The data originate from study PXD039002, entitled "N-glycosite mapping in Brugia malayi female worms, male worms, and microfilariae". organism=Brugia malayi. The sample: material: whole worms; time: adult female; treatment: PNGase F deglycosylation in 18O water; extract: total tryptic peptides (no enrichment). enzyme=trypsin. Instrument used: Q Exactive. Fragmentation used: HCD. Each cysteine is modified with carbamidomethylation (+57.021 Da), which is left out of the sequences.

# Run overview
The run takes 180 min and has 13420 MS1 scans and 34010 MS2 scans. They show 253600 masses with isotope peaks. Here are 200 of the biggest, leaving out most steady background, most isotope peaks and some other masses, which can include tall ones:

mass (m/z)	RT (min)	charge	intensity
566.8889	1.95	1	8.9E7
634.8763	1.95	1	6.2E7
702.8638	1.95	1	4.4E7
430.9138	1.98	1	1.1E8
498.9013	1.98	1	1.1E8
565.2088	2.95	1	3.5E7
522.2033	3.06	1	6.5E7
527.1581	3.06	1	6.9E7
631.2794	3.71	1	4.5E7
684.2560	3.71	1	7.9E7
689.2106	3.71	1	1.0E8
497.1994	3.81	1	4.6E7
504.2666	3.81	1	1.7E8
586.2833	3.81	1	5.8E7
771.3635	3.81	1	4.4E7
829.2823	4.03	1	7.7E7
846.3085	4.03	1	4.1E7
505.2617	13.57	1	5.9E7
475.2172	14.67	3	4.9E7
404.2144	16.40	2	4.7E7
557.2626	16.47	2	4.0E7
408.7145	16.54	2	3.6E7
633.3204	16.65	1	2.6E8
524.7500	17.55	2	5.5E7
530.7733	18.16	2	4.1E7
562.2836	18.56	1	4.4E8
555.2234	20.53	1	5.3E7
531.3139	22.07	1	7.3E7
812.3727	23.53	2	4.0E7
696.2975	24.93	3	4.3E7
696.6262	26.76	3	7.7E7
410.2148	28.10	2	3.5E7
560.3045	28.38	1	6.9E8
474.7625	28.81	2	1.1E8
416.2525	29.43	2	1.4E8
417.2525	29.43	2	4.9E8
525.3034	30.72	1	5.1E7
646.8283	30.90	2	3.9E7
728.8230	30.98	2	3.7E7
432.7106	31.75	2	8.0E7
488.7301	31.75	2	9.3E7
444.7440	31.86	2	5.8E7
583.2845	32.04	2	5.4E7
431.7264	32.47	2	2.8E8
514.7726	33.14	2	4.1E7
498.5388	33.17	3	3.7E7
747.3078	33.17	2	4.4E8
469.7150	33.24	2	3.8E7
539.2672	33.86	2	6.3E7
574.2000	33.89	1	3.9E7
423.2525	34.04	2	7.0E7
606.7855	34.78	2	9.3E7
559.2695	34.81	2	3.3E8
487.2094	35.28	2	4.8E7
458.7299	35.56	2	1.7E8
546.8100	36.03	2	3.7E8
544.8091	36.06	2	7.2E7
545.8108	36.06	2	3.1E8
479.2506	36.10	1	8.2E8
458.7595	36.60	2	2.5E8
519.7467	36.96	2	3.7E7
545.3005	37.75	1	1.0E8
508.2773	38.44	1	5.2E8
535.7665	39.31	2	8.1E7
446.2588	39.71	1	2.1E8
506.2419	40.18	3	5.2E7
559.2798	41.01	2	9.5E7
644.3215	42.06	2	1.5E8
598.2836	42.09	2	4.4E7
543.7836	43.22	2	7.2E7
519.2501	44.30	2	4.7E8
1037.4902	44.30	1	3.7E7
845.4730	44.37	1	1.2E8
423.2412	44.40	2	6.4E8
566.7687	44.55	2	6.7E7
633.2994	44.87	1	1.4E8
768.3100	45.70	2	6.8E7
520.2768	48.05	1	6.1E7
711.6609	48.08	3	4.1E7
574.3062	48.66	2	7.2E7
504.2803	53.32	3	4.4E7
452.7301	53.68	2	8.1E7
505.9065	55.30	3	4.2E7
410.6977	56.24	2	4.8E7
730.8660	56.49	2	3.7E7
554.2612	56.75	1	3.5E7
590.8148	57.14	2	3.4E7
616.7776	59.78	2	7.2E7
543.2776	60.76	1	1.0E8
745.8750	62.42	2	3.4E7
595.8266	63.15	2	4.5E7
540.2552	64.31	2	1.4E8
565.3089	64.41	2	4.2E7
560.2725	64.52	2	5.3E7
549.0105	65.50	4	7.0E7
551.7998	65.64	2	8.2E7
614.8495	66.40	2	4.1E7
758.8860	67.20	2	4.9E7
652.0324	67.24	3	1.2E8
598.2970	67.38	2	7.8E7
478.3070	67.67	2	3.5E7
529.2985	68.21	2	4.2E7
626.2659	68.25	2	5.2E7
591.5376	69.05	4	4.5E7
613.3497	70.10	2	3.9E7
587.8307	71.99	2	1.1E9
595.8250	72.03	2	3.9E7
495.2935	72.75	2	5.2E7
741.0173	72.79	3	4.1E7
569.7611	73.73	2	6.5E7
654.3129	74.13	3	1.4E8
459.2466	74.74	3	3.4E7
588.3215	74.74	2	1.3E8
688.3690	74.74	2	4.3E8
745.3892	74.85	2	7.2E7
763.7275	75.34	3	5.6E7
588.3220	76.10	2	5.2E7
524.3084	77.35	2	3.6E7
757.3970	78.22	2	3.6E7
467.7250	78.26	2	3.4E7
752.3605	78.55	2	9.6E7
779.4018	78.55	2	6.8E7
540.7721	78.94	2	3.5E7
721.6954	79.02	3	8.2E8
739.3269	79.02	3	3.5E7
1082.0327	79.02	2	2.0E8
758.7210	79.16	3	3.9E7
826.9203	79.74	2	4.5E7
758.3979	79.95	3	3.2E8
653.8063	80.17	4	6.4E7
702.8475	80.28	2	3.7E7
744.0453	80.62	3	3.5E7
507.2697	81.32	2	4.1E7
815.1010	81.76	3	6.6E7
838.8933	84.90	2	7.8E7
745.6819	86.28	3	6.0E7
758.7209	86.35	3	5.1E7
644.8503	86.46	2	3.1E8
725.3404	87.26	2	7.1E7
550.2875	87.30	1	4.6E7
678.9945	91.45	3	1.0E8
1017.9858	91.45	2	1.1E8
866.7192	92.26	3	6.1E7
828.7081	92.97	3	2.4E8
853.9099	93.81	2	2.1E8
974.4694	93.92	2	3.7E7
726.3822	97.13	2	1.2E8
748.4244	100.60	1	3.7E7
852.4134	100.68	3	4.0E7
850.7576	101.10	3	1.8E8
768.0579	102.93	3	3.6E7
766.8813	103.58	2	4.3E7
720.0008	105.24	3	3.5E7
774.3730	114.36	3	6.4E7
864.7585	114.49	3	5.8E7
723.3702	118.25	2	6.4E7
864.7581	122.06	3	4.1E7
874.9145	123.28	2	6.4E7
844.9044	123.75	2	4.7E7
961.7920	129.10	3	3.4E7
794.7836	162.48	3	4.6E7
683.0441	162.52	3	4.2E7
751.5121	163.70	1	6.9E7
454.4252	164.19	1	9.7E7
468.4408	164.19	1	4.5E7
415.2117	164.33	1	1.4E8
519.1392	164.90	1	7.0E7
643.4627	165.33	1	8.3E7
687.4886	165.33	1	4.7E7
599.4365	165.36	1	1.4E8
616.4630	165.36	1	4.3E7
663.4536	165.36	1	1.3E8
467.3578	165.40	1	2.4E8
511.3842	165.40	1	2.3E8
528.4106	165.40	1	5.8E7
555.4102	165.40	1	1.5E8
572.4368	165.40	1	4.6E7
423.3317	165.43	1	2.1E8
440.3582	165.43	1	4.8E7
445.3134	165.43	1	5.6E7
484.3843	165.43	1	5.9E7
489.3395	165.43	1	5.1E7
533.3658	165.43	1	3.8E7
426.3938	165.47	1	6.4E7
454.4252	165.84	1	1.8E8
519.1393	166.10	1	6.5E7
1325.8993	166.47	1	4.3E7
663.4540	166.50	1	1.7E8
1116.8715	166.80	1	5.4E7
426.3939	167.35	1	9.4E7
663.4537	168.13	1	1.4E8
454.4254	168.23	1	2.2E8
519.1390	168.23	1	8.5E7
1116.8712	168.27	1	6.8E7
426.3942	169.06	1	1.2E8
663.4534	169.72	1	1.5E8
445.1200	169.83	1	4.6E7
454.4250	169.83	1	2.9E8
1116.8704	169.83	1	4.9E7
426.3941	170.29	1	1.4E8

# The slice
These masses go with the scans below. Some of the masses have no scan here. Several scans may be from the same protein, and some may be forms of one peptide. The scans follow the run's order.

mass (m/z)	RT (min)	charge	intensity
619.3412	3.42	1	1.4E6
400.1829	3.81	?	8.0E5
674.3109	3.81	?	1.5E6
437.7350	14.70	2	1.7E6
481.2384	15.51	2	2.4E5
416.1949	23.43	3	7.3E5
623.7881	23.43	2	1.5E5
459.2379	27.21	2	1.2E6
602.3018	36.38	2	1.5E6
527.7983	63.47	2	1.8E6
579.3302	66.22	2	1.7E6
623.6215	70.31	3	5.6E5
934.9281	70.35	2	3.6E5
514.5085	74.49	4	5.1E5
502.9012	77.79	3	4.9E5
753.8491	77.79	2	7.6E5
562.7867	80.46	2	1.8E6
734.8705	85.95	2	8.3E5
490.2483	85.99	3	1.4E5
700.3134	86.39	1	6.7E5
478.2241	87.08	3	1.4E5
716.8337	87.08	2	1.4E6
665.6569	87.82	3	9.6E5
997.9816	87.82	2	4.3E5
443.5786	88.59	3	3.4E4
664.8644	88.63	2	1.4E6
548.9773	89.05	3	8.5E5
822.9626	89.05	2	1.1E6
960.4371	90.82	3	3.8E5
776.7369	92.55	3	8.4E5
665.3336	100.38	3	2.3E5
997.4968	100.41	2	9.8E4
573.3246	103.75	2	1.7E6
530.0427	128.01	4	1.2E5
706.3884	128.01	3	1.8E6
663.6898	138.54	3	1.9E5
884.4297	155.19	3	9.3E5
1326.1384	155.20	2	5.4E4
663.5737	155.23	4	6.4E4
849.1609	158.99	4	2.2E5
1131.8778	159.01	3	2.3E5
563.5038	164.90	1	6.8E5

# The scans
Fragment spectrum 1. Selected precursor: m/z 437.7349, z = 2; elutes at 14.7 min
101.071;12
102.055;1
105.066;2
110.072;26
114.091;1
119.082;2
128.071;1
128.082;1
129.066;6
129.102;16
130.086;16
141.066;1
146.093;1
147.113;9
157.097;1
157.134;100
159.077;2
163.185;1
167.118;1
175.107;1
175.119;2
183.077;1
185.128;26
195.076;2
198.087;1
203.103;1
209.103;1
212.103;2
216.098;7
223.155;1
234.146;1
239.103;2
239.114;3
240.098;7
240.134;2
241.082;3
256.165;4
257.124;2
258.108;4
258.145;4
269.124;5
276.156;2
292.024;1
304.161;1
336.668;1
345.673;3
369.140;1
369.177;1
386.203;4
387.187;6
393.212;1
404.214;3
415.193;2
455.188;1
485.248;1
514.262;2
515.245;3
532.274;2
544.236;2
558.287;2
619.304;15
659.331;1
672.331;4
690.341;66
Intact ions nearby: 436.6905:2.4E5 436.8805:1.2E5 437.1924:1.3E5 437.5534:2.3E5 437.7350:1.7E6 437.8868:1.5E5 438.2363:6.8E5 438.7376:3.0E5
Labelled peaks: y1 +K at 147.11; y2 +E at 276.16; y3 +Q at 404.21; y4 +Q at 532.27; y5 +S at 619.30; y6 +A at 690.34; y6++ at 345.67; b2 +AI at 185.13; b3 +A at 256.17; y1-H2O at 129.10; y1-NH3 at 130.09; y2-H2O at 258.15; y3-H2O at 386.20; y3-NH3 at 387.19; y4-H2O at 514.26; y4-NH3 at 515.25; y6-H2O at 672.33; y6-H2O++ at 336.67; y7-H2O++ at 393.21; b2-H2O at 167.12; a2 at 157.13; internal-AS-H2O at 141.07; internal-AS at 159.08; internal-SQ-H2O at 198.09; internal-SQ at 216.10; internal-QE-H2O at 240.10; internal-QQ at 257.12; internal-QE at 258.11; internal-ASQQ at 415.19; Q immonium at 101.07; E immonium at 102.06
Hits:
* AIASQQEK | very high
Source protein: BMA-SPC-1 (Bma-spc-1, A0A0H5S2L4)

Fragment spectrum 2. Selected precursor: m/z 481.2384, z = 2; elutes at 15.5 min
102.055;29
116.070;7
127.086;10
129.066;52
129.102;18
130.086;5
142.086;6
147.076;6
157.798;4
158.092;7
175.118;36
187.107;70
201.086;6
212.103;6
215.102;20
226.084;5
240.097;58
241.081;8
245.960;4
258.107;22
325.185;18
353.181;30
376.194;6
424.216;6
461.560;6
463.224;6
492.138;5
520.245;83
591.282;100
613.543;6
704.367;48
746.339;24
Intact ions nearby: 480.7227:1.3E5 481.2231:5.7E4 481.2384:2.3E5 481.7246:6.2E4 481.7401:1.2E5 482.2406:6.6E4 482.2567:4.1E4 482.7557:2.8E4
Labelled peaks: y1 +R at 175.12; y3 +SN at 376.19; y4 +S at 463.22; y5 +G at 520.25; y6 +A at 591.28; y7 +I at 704.37; b2 +EQ at 258.11; y1-NH3 at 158.09; b2-H2O at 240.10; b2-NH3 at 241.08; b3-H2O at 353.18; b4-H2O at 424.22; a1 at 102.06; internal-AG at 129.07
Hits:
* EQIAGSSNR | very high
Source protein: BMA-SPC-1 (Bma-spc-1, A0A0H5S2L4)

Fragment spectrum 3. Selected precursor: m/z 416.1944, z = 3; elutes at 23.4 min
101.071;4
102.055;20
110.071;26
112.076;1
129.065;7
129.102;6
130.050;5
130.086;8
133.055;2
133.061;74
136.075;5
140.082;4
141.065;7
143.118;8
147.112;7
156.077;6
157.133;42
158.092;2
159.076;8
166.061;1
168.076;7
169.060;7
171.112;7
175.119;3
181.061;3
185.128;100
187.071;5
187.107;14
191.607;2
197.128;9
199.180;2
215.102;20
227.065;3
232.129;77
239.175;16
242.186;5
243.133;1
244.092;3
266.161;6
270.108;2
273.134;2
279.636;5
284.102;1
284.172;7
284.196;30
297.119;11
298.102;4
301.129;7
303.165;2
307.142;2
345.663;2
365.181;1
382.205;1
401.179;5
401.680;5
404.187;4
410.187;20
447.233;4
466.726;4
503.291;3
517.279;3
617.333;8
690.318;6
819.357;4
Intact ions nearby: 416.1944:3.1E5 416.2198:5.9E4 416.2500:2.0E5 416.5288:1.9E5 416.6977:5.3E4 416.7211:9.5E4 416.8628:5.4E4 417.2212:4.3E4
Labelled peaks: y1 +K at 147.11; y2 +H at 284.17; y3 +Y at 447.23; y5 +DQ at 690.32; y5++ at 345.66; y6 +E at 819.36; y6++ at 410.19; y7++ +I at 466.73; y1-H2O at 129.10; y1-NH3 at 130.09; y2-H2O at 266.16; y4-NH3++ at 279.64; y6-H2O++ at 401.18; b2-H2O at 168.08; b2-NH3 at 169.06; b3-H2O at 297.12; b3-NH3 at 298.10; a1 at 101.07; a2 at 158.09; E immonium at 102.06; H immonium at 110.07; Y immonium at 136.08; y6-H2O++ M+1 at 401.68
Hits:
* QGEIEDQYHK | very high
Source protein: BMA-SPC-1 (Bma-spc-1, A0A0H5S2L4)

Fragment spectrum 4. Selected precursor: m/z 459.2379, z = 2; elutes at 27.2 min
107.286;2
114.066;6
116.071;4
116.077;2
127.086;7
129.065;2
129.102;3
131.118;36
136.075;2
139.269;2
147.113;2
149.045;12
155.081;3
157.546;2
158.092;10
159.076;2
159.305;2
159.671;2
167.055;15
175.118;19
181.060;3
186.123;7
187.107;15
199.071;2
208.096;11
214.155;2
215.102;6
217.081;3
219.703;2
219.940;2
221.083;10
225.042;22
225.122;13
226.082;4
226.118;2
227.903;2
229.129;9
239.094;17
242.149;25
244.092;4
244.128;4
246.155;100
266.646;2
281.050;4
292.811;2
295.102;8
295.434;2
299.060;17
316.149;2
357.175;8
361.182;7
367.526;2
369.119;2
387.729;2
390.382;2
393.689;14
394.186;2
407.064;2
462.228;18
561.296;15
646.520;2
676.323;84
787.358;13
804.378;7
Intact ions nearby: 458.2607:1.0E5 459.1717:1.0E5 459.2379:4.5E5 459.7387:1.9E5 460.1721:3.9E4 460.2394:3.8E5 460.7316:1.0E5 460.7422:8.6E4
Labelled peaks: y1 +R at 175.12; y2 +A at 246.16; y3 +D at 361.18; y4 +T at 462.23; y5 +V at 561.30; y6 +D at 676.32; y7 +Q at 804.38; b2 +LQ at 242.15; b3 +D at 357.18; y1-NH3 at 158.09; y2-NH3 at 229.13; y7-NH3 at 787.36; y7-H2O++ at 393.69; y7-NH3++ at 394.19; b2-NH3 at 225.12; a2 at 214.16; internal-DV-CO at 187.11; internal-TD-H2O at 199.07; internal-DV at 215.10; internal-TD at 217.08; internal-QD at 244.09; internal-DVT at 316.15
Hits:
* LQDVTDAR | very high
Source protein: BMA-SPC-1 (Bma-spc-1, A0A0H5S2L4)

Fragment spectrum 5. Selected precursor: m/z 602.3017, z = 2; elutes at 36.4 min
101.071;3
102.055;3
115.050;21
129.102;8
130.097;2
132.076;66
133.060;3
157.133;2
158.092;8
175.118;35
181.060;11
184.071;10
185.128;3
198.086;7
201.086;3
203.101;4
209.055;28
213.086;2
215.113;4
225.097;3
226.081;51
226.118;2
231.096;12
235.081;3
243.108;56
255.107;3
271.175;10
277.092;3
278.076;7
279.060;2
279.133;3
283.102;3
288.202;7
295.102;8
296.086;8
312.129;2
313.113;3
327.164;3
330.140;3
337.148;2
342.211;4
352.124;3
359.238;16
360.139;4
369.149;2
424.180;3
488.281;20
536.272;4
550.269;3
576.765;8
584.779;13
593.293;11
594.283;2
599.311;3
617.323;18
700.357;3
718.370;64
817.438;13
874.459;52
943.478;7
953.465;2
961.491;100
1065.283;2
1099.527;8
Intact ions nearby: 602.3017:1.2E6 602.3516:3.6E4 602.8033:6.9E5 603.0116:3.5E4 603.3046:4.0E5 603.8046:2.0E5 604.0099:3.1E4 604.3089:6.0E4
Labelled peaks: y1 +R at 175.12; y2 +L at 288.20; y3 +A at 359.24; y4 +E at 488.28; y5 +E at 617.32; y6 +T at 718.37; y7 +V at 817.44; y8 +G at 874.46; y9 +S at 961.49; b2 +NQ at 243.11; b3 +S at 330.14; y1-NH3 at 158.09; y2-NH3 at 271.18; y3-NH3 at 342.21; y5-H2O at 599.31; y6-H2O at 700.36; y9-H2O at 943.48; y10-H2O++ at 536.27; b2-H2O at 225.10; b2-NH3 at 226.08; b3-H2O at 312.13; b3-NH3 at 313.11; b4-H2O at 369.15; a2 at 215.11; prec-H2O++ at 593.29; internal-AL-CO at 157.13; internal-AL at 185.13; internal-EA at 201.09; internal-TE-CO at 203.10; internal-TE-H2O at 213.09; internal-TE at 231.10; internal-TEE at 360.14; Q immonium at 101.07; E immonium at 102.06
Hits:
* NQSGVTEEALR | very high
Source protein: BMA-SPC-1 (Bma-spc-1, A0A0H5S2L4)

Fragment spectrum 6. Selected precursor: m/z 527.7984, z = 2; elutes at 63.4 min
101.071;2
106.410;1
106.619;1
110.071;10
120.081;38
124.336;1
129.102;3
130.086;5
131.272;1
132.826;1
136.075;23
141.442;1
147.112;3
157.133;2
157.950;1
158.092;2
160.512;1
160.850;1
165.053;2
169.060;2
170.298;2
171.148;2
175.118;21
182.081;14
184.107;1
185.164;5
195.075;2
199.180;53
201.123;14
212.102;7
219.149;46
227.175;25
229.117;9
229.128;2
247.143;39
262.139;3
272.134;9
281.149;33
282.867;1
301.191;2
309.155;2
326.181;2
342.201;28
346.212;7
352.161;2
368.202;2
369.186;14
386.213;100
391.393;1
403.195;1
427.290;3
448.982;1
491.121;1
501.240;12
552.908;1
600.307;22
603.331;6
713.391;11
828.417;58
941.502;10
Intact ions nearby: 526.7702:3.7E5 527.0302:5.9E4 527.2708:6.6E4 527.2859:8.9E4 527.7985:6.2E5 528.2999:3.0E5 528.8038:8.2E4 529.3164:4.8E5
Labelled peaks: y1 +R at 175.12; y3 +PN at 386.21; y4 +D at 501.24; y5 +V at 600.31; y6 +I at 713.39; y7 +D at 828.42; y8 +L at 941.50; b2 +IL at 227.18; b3 +D at 342.20; y1-NH3 at 158.09; y2-NH3 at 272.13; y3-H2O at 368.20; y3-NH3 at 369.19; a2 at 199.18; internal-PN-CO at 184.11; internal-LD-CO at 201.12; internal-PN at 212.10; internal-LD at 229.12
Hits:
* ILDIVDPNR | very high
Source protein: BMA-SPC-1 (Bma-spc-1, A0A0H5S2L4)

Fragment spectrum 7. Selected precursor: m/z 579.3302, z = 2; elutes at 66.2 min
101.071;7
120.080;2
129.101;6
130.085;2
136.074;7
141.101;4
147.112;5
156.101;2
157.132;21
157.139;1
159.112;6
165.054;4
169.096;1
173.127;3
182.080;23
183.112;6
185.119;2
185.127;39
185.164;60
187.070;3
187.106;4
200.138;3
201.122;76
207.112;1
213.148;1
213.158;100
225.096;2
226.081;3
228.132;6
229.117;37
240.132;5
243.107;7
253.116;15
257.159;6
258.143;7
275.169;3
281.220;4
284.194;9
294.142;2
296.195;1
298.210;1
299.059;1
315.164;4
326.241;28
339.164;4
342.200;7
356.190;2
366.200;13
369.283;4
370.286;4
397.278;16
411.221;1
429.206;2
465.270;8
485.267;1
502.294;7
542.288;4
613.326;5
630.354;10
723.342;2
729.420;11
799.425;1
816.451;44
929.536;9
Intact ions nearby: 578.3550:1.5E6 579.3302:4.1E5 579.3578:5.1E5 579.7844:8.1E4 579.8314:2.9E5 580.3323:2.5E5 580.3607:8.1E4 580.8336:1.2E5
Labelled peaks: y1 +K at 147.11; y2 +Q at 275.17; y4 +NL at 502.29; y5 +Q at 630.35; y6 +V at 729.42; y7 +S at 816.45; y8 +I at 929.54; y8++ at 465.27; b2 +DL at 229.12; b3 +I at 342.20; y1-H2O at 129.10; y1-NH3 at 130.09; y2-H2O at 257.16; y2-NH3 at 258.14; y4-NH3 at 485.27; y5-NH3 at 613.33; y7-NH3 at 799.43; b4-H2O at 411.22; a2 at 201.12; internal-SVQ at 315.16; internal-QNL at 356.19; internal-SVQN at 429.21; Q immonium at 101.07
Hits:
* DLISVQNLQK | very high
Source protein: BMA-SPC-1 (Bma-spc-1, A0A0H5S2L4)

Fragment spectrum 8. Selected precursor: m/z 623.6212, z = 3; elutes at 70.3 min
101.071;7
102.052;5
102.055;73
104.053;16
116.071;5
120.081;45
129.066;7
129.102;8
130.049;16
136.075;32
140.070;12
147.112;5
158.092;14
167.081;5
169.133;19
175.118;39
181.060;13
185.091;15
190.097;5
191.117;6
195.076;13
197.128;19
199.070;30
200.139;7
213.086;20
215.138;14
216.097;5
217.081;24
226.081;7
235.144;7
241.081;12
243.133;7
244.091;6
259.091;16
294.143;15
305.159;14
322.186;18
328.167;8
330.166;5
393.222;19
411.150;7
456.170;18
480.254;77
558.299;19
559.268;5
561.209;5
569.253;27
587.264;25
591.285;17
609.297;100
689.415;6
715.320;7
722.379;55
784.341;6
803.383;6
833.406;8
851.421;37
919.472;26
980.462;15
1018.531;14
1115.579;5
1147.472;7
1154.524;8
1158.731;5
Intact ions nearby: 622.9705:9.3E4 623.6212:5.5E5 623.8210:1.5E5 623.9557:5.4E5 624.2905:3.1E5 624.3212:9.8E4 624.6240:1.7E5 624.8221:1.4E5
Labelled peaks: y1 +R at 175.12; y2 +F at 322.19; y3 +A at 393.22; y4 +S at 480.25; y5 +E at 609.30; y6 +I at 722.38; y7 +E at 851.42; y8 +E at 980.46; y10 +SS at 1154.52; b5 at 587.26; b6 +Q at 715.32; b10 at 1147.47; y1-NH3 at 158.09; y2-NH3 at 305.16; y5-H2O at 591.29; y7-H2O at 833.41; b2-H2O at 213.09; b4-H2O at 456.17; b5-H2O at 569.25; b7-H2O at 784.34; a1 at 102.06; a5 at 559.27; internal-SE-H2O at 199.07; internal-EI-CO at 215.14; internal-QS at 216.10; internal-SE at 217.08; internal-EN-H2O at 226.08; internal-EE-H2O at 241.08; internal-EI at 243.13; internal-EN at 244.09; internal-EE at 259.09; internal-IES at 330.17; Q immonium at 101.07; F immonium at 120.08
Hits:
* ETENIQSSEEIESAFR | very high
Source protein: BMA-SPC-1 (Bma-spc-1, A0A0H5S2L4)

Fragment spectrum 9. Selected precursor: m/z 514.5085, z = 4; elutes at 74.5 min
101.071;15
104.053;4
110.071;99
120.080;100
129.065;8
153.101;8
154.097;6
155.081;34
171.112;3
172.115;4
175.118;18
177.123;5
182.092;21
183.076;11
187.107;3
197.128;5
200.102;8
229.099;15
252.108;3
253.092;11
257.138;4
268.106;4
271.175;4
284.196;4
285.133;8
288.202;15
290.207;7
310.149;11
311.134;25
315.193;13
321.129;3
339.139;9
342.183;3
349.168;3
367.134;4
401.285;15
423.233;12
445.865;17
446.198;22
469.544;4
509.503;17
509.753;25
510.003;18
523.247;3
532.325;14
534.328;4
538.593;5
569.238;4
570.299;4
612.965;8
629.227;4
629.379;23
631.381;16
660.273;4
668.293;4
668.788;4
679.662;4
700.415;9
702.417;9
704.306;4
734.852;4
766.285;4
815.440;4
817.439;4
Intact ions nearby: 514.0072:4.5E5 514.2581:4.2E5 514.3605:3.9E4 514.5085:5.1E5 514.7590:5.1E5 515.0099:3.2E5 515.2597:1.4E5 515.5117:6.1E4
Labelled peaks: y1 +R at 175.12; y2 +L at 288.20; y3 +I at 401.29; y4 +M at 532.33; y5 +P at 629.38; y5++ at 315.19; y6 +A at 700.42; y7 +D at 815.44; b2 +QA at 200.10; y2-NH3 at 271.18; b2-H2O at 182.09; b2-NH3 at 183.08; b3-H2O at 310.15; b3-NH3 at 311.13; b4-H2O at 423.23; b5-H2O at 570.30; b12-H2O++ at 668.29; b12-NH3++ at 668.79; b13-NH3++ at 704.31; a1 at 101.07; prec-H2O++++ at 509.50; prec-NH3++++ at 509.75; internal-PM at 229.10; internal-GGH at 252.11; internal-HD at 253.09; internal-FH-CO at 257.14; internal-FH at 285.13; internal-PMI at 342.18; internal-HDGG at 367.13; M immonium at 104.05; H immonium at 110.07; F immonium at 120.08; prec-NH3++++ M+1 at 510.00
Hits:
* QAQIFHDGGHFDAPMILR as its M+2 isotope | high
Source protein: BMA-SPC-1 (Bma-spc-1, A0A0H5S2L4)

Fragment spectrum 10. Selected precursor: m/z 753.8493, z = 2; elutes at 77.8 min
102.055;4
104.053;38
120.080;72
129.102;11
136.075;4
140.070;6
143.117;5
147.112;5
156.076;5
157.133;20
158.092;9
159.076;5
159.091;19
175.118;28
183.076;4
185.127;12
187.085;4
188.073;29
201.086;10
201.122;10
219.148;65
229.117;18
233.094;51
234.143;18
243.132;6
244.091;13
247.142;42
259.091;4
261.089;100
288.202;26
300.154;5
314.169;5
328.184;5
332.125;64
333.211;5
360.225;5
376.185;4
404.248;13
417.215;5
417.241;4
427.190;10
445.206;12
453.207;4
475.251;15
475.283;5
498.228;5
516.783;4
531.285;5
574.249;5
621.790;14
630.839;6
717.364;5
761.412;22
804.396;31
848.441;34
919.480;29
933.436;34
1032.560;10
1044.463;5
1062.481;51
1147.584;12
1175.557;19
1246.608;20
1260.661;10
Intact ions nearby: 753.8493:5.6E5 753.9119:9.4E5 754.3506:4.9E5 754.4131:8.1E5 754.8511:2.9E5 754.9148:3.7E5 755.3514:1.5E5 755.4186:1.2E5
Labelled peaks: y1 +R at 175.12; y2 +I at 288.20; y3 +E at 417.24; y4 +N at 531.29; y5 +W at 717.36; y6 +S at 804.40; y7 +E at 933.44; y8 +E at 1062.48; y9 +L at 1175.56; y10 +A at 1246.61; b2 +ME at 261.09; b3 +A at 332.13; b4 +L at 445.21; b5 +E at 574.25; y1-NH3 at 158.09; y8-H2O at 1044.46; a2 at 233.09; a4 at 417.22; internal-AL-CO at 157.13; internal-EA-H2O at 183.08; internal-AL at 185.13; internal-EA at 201.09; internal-LE at 243.13; internal-NE at 244.09; internal-EE at 259.09; internal-EAL at 314.17; E immonium at 102.06; M immonium at 104.05; W immonium at 159.09
Hits:
* MEALEESWNEIR | very high
Source protein: BMA-SPC-1 (Bma-spc-1, A0A0H5S2L4)
Likely co-fragmented peptide: FVIDLASGGTAAAVSK [z=2] - y1 at 147.11; y2 at 234.14; b2 at 247.14; y3 at 333.21; b3 at 360.23; y4 at 404.25; b4 at 475.25; y5 at 475.28; y9 at 761.41; y10 at 848.44; y11 at 919.48; y12 at 1032.56; y13 at 1147.58

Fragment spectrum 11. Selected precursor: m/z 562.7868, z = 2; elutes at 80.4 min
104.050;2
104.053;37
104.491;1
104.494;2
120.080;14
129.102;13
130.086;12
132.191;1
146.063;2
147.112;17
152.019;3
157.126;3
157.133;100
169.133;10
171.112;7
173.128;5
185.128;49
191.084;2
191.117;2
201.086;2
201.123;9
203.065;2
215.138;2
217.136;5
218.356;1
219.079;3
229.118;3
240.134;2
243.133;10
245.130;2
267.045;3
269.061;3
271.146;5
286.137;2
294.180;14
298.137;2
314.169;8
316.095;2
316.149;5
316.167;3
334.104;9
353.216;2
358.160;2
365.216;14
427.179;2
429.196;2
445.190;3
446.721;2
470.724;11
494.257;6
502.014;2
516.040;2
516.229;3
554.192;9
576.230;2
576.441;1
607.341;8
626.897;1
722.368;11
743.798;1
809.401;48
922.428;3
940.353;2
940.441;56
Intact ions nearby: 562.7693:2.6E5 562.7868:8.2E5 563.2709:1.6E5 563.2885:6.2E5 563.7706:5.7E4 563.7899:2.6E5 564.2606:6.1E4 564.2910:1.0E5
Labelled peaks: y1 +K at 147.11; y2 +F at 294.18; y3 +A at 365.22; y4 +E at 494.26; y5 +L at 607.34; y6 +D at 722.37; y7 +S at 809.40; y8 +M at 940.44; y8++ at 470.72; b2 +AL at 185.13; b3 +M at 316.17; y1-H2O at 129.10; y1-NH3 at 130.09; y8-H2O at 922.43; a2 at 157.13; internal-MS-CO at 191.08; internal-EA at 201.09; internal-DL-CO at 201.12; internal-SD at 203.07; internal-LE-CO at 215.14; internal-LM-CO at 217.14; internal-MS at 219.08; internal-DL at 229.12; internal-LE at 243.13; internal-LM at 245.13; internal-SDL-H2O at 298.14; internal-LEA at 314.17; internal-MSD-H2O at 316.10; internal-SDL at 316.15; internal-MSD at 334.10; internal-DLE at 358.16; internal-DLEA at 429.20; internal-SDLE at 445.19; M immonium at 104.05; F immonium at 120.08
Hits:
* ALMSDLEAFK | very high
Source protein: BMA-SPC-1 (Bma-spc-1, A0A0H5S2L4)

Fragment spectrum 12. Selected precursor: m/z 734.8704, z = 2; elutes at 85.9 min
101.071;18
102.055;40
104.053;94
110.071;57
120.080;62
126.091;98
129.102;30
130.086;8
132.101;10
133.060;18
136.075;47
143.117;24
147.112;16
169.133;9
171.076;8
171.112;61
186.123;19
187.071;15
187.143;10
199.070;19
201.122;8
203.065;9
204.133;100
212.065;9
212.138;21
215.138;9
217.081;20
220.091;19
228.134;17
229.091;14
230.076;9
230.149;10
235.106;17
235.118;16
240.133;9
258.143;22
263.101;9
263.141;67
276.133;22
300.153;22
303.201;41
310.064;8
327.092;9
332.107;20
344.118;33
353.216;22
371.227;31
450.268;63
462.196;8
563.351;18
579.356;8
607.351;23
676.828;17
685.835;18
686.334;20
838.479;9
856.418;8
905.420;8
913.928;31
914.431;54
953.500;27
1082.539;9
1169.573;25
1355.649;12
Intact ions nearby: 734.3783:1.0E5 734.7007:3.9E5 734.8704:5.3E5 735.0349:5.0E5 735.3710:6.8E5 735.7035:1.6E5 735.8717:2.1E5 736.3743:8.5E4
Labelled peaks: y1 +K at 147.11; y2 +G at 204.13; y3 +V at 303.20; y4 +F at 450.27; y5 +I at 563.35; y7 +FQ at 838.48; y8 +D at 953.50; y9 +E at 1082.54; y10 +S at 1169.57; y12 +GE at 1355.65; b2 +LG at 171.11; b3 +E at 300.15; y1-H2O at 129.10; y1-NH3 at 130.09; y2-H2O at 186.12; a2 at 143.12; internal-SED at 332.11; Q immonium at 101.07; E immonium at 102.06; F immonium at 120.08
Hits:
* LGESEDFQIFVGK | very high
Source protein: BMA-SPC-1 (Bma-spc-1, A0A0H5S2L4)

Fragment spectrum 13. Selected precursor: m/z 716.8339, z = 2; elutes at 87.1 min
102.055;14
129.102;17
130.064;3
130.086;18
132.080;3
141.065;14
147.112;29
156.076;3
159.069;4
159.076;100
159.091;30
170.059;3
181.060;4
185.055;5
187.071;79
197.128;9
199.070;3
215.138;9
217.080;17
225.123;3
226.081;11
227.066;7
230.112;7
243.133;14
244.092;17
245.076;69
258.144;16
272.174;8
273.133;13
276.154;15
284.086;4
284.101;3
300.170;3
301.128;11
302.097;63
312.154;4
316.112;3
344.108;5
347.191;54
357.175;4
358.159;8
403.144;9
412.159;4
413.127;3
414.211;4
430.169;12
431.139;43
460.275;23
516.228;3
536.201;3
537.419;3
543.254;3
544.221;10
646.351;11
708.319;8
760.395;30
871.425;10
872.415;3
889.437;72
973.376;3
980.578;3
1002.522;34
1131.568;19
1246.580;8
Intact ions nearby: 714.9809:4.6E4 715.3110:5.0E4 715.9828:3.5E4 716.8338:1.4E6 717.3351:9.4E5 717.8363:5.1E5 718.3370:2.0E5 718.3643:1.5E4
Labelled peaks: y1 +K at 147.11; y2 +E at 276.15; y3 +A at 347.19; y4 +I at 460.28; y5 +W at 646.35; y6 +N at 760.40; y7 +E at 889.44; y8 +I at 1002.52; y9 +E at 1131.57; y10 +D at 1246.58; b2 +DA at 187.07; b3 +D at 302.10; b4 +E at 431.14; b5 +I at 544.22; y1-H2O at 129.10; y1-NH3 at 130.09; y2-H2O at 258.14; y7-H2O at 871.43; y7-NH3 at 872.42; b3-H2O at 284.09; b4-H2O at 413.13; a2 at 159.08; a4 at 403.14; a5 at 516.23; prec-NH3++ at 708.32; internal-EI-CO at 215.14; internal-DE-CO at 217.08; internal-EI-H2O at 225.12; internal-EN-H2O at 226.08; internal-DE-H2O at 227.07; internal-EI at 243.13; internal-EN at 244.09; internal-DE at 245.08; internal-WI-CO at 272.17; internal-NW-CO at 273.13; internal-WI at 300.17; internal-NW at 301.13; internal-ADE at 316.11; internal-IEN at 357.18; internal-DEI at 358.16; internal-ENW-H2O at 412.16; internal-NWI at 414.21; internal-ENW at 430.17; internal-IENW at 543.25; E immonium at 102.06; W immonium at 159.09
Hits:
* DADEIENWIAEK | very high
Source protein: BMA-SPC-1 (Bma-spc-1, A0A0H5S2L4)

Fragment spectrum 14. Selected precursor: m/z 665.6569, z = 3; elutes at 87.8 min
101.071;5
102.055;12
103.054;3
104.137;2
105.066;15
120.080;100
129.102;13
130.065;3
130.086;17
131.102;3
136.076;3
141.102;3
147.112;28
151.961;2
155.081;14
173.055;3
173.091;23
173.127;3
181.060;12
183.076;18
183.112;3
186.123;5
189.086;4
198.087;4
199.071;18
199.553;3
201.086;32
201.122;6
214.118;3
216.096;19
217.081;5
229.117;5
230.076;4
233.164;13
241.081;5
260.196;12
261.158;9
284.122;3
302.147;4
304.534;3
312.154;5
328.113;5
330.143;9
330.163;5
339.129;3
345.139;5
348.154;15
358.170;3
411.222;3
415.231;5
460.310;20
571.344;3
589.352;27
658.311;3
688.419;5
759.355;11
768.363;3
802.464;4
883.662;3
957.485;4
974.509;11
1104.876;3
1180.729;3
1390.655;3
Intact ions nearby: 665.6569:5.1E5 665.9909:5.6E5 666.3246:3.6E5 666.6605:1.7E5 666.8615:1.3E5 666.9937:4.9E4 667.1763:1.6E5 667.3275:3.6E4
Labelled peaks: y1 +K at 147.11; y2 +I at 260.20; y4 +SL at 460.31; y5 +E at 589.35; y6 +V at 688.42; y7 +N at 802.46; y9 +GD at 974.51; b2 +EA at 201.09; b3 +F at 348.15; y1-H2O at 129.10; y1-NH3 at 130.09; y5-H2O at 571.34; y9-NH3 at 957.49; y14-NH3++ at 759.36; b2-H2O at 183.08; b3-H2O at 330.14; b6-H2O at 658.31; a1 at 102.06; a2 at 173.09; internal-GD at 173.06; internal-LS-CO at 173.13; internal-LS-H2O at 183.11; internal-NV-CO at 186.12; internal-DT-CO at 189.09; internal-SQ-H2O at 198.09; internal-DT-H2O at 199.07; internal-LS at 201.12; internal-NV at 214.12; internal-SQ at 216.10; internal-DT at 217.08; internal-VE at 229.12; internal-DN at 230.08; internal-FL-CO at 233.16; internal-FL at 261.16; internal-ESL-H2O at 312.15; internal-ESL at 330.16; internal-SQE at 345.14; Q immonium at 101.07; F immonium at 120.08
Hits:
* EAFLSQEDTGDNVESLIK | very high
Source protein: BMA-SPC-1 (Bma-spc-1, A0A0H5S2L4)

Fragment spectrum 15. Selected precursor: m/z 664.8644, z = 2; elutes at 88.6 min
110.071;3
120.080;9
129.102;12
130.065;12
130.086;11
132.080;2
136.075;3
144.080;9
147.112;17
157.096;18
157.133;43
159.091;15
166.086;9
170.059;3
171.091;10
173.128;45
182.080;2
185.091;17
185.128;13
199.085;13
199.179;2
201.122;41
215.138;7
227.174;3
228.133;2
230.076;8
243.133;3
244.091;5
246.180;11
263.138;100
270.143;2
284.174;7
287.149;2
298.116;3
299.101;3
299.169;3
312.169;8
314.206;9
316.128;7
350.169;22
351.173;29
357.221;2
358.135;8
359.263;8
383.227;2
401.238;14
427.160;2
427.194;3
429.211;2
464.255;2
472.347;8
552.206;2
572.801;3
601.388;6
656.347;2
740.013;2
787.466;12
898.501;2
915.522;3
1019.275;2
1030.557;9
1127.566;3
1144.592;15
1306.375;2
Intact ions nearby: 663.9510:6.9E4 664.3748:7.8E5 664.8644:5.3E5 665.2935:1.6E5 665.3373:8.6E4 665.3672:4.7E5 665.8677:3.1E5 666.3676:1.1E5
Labelled peaks: y1 +K at 147.11; y2 +V at 246.18; y3 +L at 359.26; y4 +L at 472.35; y5 +E at 601.39; y6 +W at 787.47; y7 +Q at 915.52; y8 +D at 1030.56; y9 +N at 1144.59; y9++ at 572.80; b2 +AL at 185.13; b3 +N at 299.17; y1-H2O at 129.10; y1-NH3 at 130.09; y7-NH3 at 898.50; y9-NH3 at 1127.57; a2 at 157.13; prec-NH3++ at 656.35; internal-NDQ at 358.14; internal-WEL at 429.21; W immonium at 159.09
Hits:
* ALNDQWELLVK | very high
Source protein: BMA-SPC-1 (Bma-spc-1, A0A0H5S2L4)

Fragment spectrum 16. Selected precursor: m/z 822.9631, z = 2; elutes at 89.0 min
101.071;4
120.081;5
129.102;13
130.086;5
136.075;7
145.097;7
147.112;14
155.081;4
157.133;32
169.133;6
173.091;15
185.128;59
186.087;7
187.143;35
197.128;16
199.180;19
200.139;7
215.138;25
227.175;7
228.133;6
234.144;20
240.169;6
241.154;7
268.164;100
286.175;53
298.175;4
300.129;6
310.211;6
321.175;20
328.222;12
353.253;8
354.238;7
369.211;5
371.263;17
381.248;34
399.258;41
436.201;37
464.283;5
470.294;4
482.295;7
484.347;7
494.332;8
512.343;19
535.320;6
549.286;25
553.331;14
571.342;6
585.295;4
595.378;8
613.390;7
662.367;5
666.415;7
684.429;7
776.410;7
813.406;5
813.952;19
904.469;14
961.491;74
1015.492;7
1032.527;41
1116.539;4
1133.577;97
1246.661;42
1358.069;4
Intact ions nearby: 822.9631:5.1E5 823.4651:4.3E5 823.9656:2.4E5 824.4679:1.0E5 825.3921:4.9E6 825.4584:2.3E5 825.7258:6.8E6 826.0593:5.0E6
Labelled peaks: y1 +K at 147.11; y2 +S at 234.14; y3 +S at 321.18; y4 +D at 436.20; y5 +I at 549.29; y6 +L at 662.37; y7 +N at 776.41; y8 +Q at 904.47; y9 +G at 961.49; y10 +A at 1032.53; y11 +T at 1133.58; y12 +I at 1246.66; b2 +IA at 185.13; b3 +T at 286.18; b4 +L at 399.26; b5 +I at 512.34; b6 +T at 613.39; b7 +A at 684.43; y1-H2O at 129.10; y1-NH3 at 130.09; y10-NH3 at 1015.49; y11-NH3 at 1116.54; b3-H2O at 268.16; b4-H2O at 381.25; b5-H2O at 494.33; b6-H2O at 595.38; b7-H2O at 666.42; a2 at 157.13; a4 at 371.26; a5 at 484.35; prec-H2O++ at 813.95; internal-AT-CO at 145.10; internal-AT-H2O at 155.08; internal-AT at 173.09; internal-GQ at 186.09; internal-TL-CO at 187.14; internal-TL-H2O at 197.13; internal-LI-CO at 199.18; internal-NL-CO at 200.14; internal-TL at 215.14; internal-LI at 227.18; internal-NL at 228.13; internal-GQN at 300.13; internal-TLI-H2O at 310.21; internal-TLI at 328.22; Q immonium at 101.07
Hits:
* IATLITAGQNLIDSSK | very high
Source protein: BMA-SPC-1 (Bma-spc-1, A0A0H5S2L4)

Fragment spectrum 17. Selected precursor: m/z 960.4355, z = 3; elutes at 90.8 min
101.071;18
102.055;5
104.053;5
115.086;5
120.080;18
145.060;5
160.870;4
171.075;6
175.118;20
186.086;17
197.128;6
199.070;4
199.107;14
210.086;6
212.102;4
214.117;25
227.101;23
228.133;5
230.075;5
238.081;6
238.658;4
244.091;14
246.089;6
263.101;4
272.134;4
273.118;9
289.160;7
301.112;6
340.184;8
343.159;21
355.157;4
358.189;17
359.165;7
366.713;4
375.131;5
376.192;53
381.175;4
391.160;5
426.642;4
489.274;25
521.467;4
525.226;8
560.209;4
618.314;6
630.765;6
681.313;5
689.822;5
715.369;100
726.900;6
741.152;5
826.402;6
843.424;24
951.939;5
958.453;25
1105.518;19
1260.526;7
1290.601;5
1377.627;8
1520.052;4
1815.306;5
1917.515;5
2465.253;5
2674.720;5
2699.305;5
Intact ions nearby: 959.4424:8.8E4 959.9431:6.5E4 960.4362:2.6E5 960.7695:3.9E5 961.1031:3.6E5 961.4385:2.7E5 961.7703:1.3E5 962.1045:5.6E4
Labelled peaks: y1 +R at 175.12; y2 +N at 289.16; y3 +S at 376.19; y4 +I at 489.27; y5 +E at 618.31; y6 +P at 715.37; y6++ at 358.19; y7 +Q at 843.42; y8 +D at 958.45; y9 +F at 1105.52; y11 +GQ at 1290.60; y12 +S at 1377.63; b2 +VN at 214.12; b3 +E at 343.16; b11 at 1260.53; y2-NH3 at 272.13; y3-NH3 at 359.17; y7-NH3 at 826.40; internal-SG at 145.06; internal-GQ at 186.09; internal-PE-CO at 199.11; internal-PE at 227.10; internal-NL at 228.13; internal-DN at 230.08; internal-NE at 244.09; internal-MN at 246.09; internal-FD at 263.10; internal-SGQ at 273.12; internal-ADN at 301.11; internal-PEI at 340.18; internal-QPE at 355.16; internal-NEM at 375.13; internal-QFD at 391.16; Q immonium at 101.07; E immonium at 102.06; M immonium at 104.05; F immonium at 120.08
Hits:
* VNEMNMQADNLLESGQFDQPEISNR | very high
Source protein: BMA-SPC-1 (Bma-spc-1, A0A0H5S2L4)

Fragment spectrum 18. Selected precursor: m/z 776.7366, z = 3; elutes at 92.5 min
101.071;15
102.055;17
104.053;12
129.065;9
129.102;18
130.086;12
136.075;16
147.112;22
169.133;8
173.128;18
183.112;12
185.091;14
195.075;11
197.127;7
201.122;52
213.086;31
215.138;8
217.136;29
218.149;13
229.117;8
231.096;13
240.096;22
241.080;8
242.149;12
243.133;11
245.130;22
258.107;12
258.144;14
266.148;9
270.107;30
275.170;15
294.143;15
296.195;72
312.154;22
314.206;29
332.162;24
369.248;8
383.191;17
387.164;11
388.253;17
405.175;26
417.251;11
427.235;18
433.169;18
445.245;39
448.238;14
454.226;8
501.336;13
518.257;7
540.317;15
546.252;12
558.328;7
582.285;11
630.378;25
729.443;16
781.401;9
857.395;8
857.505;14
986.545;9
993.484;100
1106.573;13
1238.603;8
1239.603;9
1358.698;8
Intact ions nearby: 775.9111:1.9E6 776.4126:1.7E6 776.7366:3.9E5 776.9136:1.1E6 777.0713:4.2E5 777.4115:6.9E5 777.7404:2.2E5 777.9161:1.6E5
Labelled peaks: y1 +K at 147.11; y2 +Q at 275.17; y3 +L at 388.25; y4 +I at 501.34; y5 +E at 630.38; y6 +V at 729.44; y7 +Q at 857.51; y8 +E at 986.55; y12 at 1358.70; b2 +ET at 231.10; b8 at 857.40; y1-H2O at 129.10; y1-NH3 at 130.09; y2-NH3 at 258.14; b2-H2O at 213.09; b3-H2O at 312.15; b4-H2O at 383.19; b5-H2O at 454.23; b6-H2O at 582.29; a1 at 102.06; internal-VAA at 242.15; Q immonium at 101.07
Hits:
* ETVAAQQEIGSDLEQVEILQK | very high
Source protein: BMA-SPC-1 (Bma-spc-1, A0A0H5S2L4)

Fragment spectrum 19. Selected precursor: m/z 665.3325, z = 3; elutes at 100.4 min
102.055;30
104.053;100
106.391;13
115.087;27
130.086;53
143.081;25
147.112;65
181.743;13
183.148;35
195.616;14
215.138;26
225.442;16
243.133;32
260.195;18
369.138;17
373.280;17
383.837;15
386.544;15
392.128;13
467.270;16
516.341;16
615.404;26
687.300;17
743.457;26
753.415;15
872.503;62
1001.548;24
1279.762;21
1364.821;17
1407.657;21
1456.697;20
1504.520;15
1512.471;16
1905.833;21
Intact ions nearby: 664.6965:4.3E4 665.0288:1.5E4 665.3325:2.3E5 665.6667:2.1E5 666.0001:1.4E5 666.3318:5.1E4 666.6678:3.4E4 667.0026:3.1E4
Labelled peaks: y1 +K at 147.11; y2 +L at 260.20; y3 +L at 373.28; y5 +LE at 615.40; y6 +Q at 743.46; y7 +E at 872.50; y8 +E at 1001.55; b2 +AA at 143.08; y1-NH3 at 130.09; a2 at 115.09; internal-TL at 215.14; internal-LE at 243.13; internal-MME at 392.13; E immonium at 102.06; M immonium at 104.05
Hits:
* AAMMETSGTLEEQLELLK | high
Source protein: BMA-SPC-1 (Bma-spc-1, A0A0H5S2L4)

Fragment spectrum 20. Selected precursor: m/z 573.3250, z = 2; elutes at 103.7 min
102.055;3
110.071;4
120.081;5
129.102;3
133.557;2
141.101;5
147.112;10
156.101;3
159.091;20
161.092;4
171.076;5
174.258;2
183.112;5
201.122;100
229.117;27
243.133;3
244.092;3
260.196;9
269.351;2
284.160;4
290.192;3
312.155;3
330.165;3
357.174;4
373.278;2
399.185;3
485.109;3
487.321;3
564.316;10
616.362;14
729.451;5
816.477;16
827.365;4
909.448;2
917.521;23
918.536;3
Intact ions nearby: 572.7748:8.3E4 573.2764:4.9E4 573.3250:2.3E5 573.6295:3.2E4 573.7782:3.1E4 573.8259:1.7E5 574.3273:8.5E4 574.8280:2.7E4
Labelled peaks: y1 +K at 147.11; y2 +L at 260.20; y3 +L at 373.28; y4 +N at 487.32; y5 +E at 616.36; y6 +I at 729.45; y7 +S at 816.48; y8 +T at 917.52; b2 +DL at 229.12; b3 +T at 330.17; y1-H2O at 129.10; b3-H2O at 312.16; b4-H2O at 399.19; a2 at 201.12; prec-H2O++ at 564.32; internal-IE at 243.13; internal-EN at 244.09; internal-IEN at 357.17; E immonium at 102.06
Hits:
* DLTSIENLLK | very high
Source protein: BMA-SPC-1 (Bma-spc-1, A0A0H5S2L4)

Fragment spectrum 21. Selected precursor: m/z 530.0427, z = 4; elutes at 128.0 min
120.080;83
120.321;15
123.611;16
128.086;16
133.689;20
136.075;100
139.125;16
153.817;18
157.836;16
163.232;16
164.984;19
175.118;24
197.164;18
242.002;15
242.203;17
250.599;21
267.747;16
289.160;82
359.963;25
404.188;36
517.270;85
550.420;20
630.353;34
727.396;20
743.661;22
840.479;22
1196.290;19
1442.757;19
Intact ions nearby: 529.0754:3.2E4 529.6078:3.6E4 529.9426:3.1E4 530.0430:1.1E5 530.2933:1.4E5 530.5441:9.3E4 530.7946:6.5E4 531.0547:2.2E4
Labelled peaks: y1 +R at 175.12; y2 +N at 289.16; y3 +D at 404.19; y4 +L at 517.27; y5 +I at 630.35; b7 at 727.40; b8 +L at 840.48; Y immonium at 136.08
Hits:
* KIEDLGALLEEYLILDNR | high
Source protein: BMA-SPC-1 (Bma-spc-1, A0A0H5S2L4)

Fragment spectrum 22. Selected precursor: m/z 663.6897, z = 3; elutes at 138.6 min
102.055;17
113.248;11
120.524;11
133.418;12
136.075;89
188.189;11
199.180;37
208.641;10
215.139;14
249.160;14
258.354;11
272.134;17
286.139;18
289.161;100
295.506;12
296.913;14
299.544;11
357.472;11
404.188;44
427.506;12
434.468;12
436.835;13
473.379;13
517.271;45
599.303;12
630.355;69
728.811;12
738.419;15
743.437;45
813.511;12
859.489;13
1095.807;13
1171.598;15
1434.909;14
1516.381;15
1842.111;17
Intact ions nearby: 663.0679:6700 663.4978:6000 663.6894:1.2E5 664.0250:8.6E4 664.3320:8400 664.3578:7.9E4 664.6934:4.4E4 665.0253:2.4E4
Against scan 21, the neutral mass is about 128.09 Da lighter. The peaks in common include scan 21's y2, y3, y4 and y5. Moved by the same mass: scan 21's b7 to 599.30 (b6 here).
Labelled peaks: y2 +NR at 289.16; y3 +D at 404.19; y4 +L at 517.27; y5 +I at 630.36; y6 +L at 743.44; b6 at 599.30; y2-NH3 at 272.13; a2 at 215.14; internal-DLG at 286.14; E immonium at 102.06; Y immonium at 136.08
Hits:
* IEDLGALLEEYLILDNR | high
Source protein: BMA-SPC-1 (Bma-spc-1, A0A0H5S2L4)

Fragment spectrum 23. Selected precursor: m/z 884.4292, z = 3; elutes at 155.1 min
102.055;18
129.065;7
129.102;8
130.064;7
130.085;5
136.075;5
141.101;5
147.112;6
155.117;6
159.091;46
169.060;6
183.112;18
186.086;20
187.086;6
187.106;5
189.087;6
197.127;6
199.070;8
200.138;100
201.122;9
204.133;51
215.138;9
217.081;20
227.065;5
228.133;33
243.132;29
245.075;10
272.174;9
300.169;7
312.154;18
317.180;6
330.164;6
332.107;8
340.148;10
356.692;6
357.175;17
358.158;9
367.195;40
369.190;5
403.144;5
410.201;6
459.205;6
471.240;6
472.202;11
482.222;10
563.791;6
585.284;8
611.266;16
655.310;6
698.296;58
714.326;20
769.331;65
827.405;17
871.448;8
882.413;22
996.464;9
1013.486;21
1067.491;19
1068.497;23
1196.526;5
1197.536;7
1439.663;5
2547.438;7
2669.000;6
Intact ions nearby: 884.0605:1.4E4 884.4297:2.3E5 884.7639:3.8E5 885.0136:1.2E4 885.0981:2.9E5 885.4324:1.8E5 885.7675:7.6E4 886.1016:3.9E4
Labelled peaks: y1 +K at 147.11; y2 +G at 204.13; y3 +Y at 367.20; y4 +D at 482.22; y5 +E at 611.27; y6 +S at 698.30; y7 +A at 769.33; y8 +L at 882.41; y10 +GQ at 1067.49; y11 +E at 1196.53; y12++ +L at 655.31; b2 +NI at 228.13; b3 +E at 357.18; b4 +D at 472.20; b5 +I at 585.28; b6 +E at 714.33; b7 +L at 827.41; b8 +W at 1013.49; y1-H2O at 129.10; y1-NH3 at 130.09; y2-NH3 at 187.11; b3-NH3 at 340.15; b8-NH3 at 996.46; a2 at 200.14; internal-LS-H2O at 183.11; internal-GQ at 186.09; internal-SE-CO at 189.09; internal-SE-H2O at 199.07; internal-LS at 201.12; internal-IE-CO at 215.14; internal-SE at 217.08; internal-ED-H2O at 227.07; internal-IE at 243.13; internal-ED at 245.08; internal-LW-CO at 272.17; internal-LW at 300.17; internal-LSE-H2O at 312.15; internal-LSE at 330.16; internal-SED at 332.11; internal-IED at 358.16; internal-ASED at 403.14; internal-SELE at 459.21; internal-IEDI at 471.24; E immonium at 102.06; Y immonium at 136.08; W immonium at 159.09; y10 M+1 at 1068.50; y11 M+1 at 1197.54
Hits:
* NIEDIELWLSELEGQLASEDYGK | very high
Source protein: BMA-SPC-1 (Bma-spc-1, A0A0H5S2L4)

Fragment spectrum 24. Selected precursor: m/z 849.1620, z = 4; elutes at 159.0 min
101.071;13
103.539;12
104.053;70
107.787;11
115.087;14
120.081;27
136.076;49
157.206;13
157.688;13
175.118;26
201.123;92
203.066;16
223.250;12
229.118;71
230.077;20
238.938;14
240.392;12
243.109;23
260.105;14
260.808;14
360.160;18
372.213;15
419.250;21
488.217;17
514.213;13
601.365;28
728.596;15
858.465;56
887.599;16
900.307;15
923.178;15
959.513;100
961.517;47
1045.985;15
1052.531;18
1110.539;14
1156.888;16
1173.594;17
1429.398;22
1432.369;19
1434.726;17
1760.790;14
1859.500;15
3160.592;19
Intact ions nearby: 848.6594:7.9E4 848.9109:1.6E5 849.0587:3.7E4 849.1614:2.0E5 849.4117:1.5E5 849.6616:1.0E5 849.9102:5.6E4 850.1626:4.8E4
Labelled peaks: y1 +R at 175.12; y5 at 601.37; y8 +GAE at 858.47; y9 +T at 959.51; b2 +DL at 229.12; b3 +M at 360.16; b4 +Q at 488.22; a2 at 201.12; internal-SD at 203.07; internal-ND at 230.08; internal-NQ at 243.11; internal-MQ at 260.11; Q immonium at 101.07; M immonium at 104.05
Hits:
* DLMQWTAAMNQLVSSDELANDVTGAEALLER as its M+2 isotope | high
Source protein: BMA-SPC-1 (Bma-spc-1, A0A0H5S2L4)

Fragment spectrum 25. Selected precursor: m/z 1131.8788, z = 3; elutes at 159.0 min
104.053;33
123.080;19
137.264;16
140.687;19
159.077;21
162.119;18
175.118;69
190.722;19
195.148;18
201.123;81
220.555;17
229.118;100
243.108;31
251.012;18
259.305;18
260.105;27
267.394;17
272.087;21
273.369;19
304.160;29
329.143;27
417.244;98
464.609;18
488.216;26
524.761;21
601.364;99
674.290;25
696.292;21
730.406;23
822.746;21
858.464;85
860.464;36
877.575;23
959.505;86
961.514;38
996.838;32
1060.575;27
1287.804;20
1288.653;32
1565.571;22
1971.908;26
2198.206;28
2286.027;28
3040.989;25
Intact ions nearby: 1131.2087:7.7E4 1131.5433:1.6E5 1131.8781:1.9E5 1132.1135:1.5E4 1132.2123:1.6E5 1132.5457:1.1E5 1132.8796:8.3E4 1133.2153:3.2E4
Labelled peaks: y1 +R at 175.12; y2 +E at 304.16; y3 +L at 417.24; y5 +AL at 601.36; y6 +E at 730.41; y8 +GA at 858.46; y9 +T at 959.51; b2 +DL at 229.12; b4 +MQ at 488.22; b5 +W at 674.29; a2 at 201.12; internal-TG at 159.08; internal-NQ at 243.11; internal-MQ at 260.11; internal-NDV at 329.14; M immonium at 104.05
Hits:
* DLMQWTAAMNQLVSSDELANDVTGAEALLER as its M+2 isotope | high
Source protein: BMA-SPC-1 (Bma-spc-1, A0A0H5S2L4)

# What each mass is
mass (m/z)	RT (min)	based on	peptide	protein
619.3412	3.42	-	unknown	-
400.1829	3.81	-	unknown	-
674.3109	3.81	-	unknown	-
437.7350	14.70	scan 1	AIASQQEK	Bma-spc-1
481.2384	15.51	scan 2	EQIAGSSNR	Bma-spc-1
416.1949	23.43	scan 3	QGEIEDQYHK	Bma-spc-1
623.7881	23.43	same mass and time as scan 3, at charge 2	QGEIEDQYHK	Bma-spc-1
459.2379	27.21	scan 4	LQDVTDAR	Bma-spc-1
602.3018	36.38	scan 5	NQSGVTEEALR	Bma-spc-1
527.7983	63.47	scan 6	ILDIVDPNR	Bma-spc-1
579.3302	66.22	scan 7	DLISVQNLQK	Bma-spc-1
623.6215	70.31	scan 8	ETENIQSSEEIESAFR	Bma-spc-1
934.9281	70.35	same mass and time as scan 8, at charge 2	ETENIQSSEEIESAFR	Bma-spc-1
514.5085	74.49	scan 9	QAQIFHDGGHFDAPMILR as its M+2 isotope	Bma-spc-1
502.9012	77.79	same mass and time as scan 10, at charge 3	MEALEESWNEIR	Bma-spc-1
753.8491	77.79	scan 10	MEALEESWNEIR	Bma-spc-1
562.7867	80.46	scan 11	ALMSDLEAFK	Bma-spc-1
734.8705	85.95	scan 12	LGESEDFQIFVGK	Bma-spc-1
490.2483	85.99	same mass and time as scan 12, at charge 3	LGESEDFQIFVGK	Bma-spc-1
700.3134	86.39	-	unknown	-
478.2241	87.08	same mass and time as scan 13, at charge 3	DADEIENWIAEK	Bma-spc-1
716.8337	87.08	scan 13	DADEIENWIAEK	Bma-spc-1
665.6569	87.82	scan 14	EAFLSQEDTGDNVESLIK	Bma-spc-1
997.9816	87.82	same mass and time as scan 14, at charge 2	EAFLSQEDTGDNVESLIK	Bma-spc-1
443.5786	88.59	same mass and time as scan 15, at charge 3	ALNDQWELLVK	Bma-spc-1
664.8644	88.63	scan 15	ALNDQWELLVK	Bma-spc-1
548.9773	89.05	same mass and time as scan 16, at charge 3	IATLITAGQNLIDSSK	Bma-spc-1
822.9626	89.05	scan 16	IATLITAGQNLIDSSK	Bma-spc-1
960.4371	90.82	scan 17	VNEMNMQADNLLESGQFDQPEISNR	Bma-spc-1
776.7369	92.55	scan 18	ETVAAQQEIGSDLEQVEILQK	Bma-spc-1
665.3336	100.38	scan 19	AAMMETSGTLEEQLELLK	Bma-spc-1
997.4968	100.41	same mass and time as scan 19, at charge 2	AAMMETSGTLEEQLELLK	Bma-spc-1
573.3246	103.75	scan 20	DLTSIENLLK	Bma-spc-1
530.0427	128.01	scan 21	KIEDLGALLEEYLILDNR	Bma-spc-1
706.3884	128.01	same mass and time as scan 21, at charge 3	KIEDLGALLEEYLILDNR	Bma-spc-1
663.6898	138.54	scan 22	IEDLGALLEEYLILDNR	Bma-spc-1
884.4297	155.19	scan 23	NIEDIELWLSELEGQLASEDYGK	Bma-spc-1
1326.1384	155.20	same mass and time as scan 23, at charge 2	NIEDIELWLSELEGQLASEDYGK	Bma-spc-1
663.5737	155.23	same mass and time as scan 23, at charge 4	NIEDIELWLSELEGQLASEDYGK	Bma-spc-1
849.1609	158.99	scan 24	DLMQWTAAMNQLVSSDELANDVTGAEALLER as its M+2 isotope	Bma-spc-1
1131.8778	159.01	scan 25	DLMQWTAAMNQLVSSDELANDVTGAEALLER as its M+2 isotope	Bma-spc-1
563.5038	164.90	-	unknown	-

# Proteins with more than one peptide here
- Scans 1, 2, 3, 4, 5, 6, 7, 8, 9, 10, 11, 12, 13, 14, 15, 16, 17, 18, 19, 20, 21, 22, 23, 24 and 25: 24 peptides of BMA-SPC-1 (Bma-spc-1, A0A0H5S2L4). These scans cover residues 703-735, 757-774, 821-829, 951-960, 1061-1070, 1106-1126, 1310-1340, 1380-1387, 1425-1442, 1450-1457, 1516-1527, 1563-1578, 1592-1602, 1646-1655, 1671-1695, 1802-1813, 1823-1835, 2183-2200, 2215-2232, 2267-2277, 2325-2333 and 2350-2365 of its 2424 residues.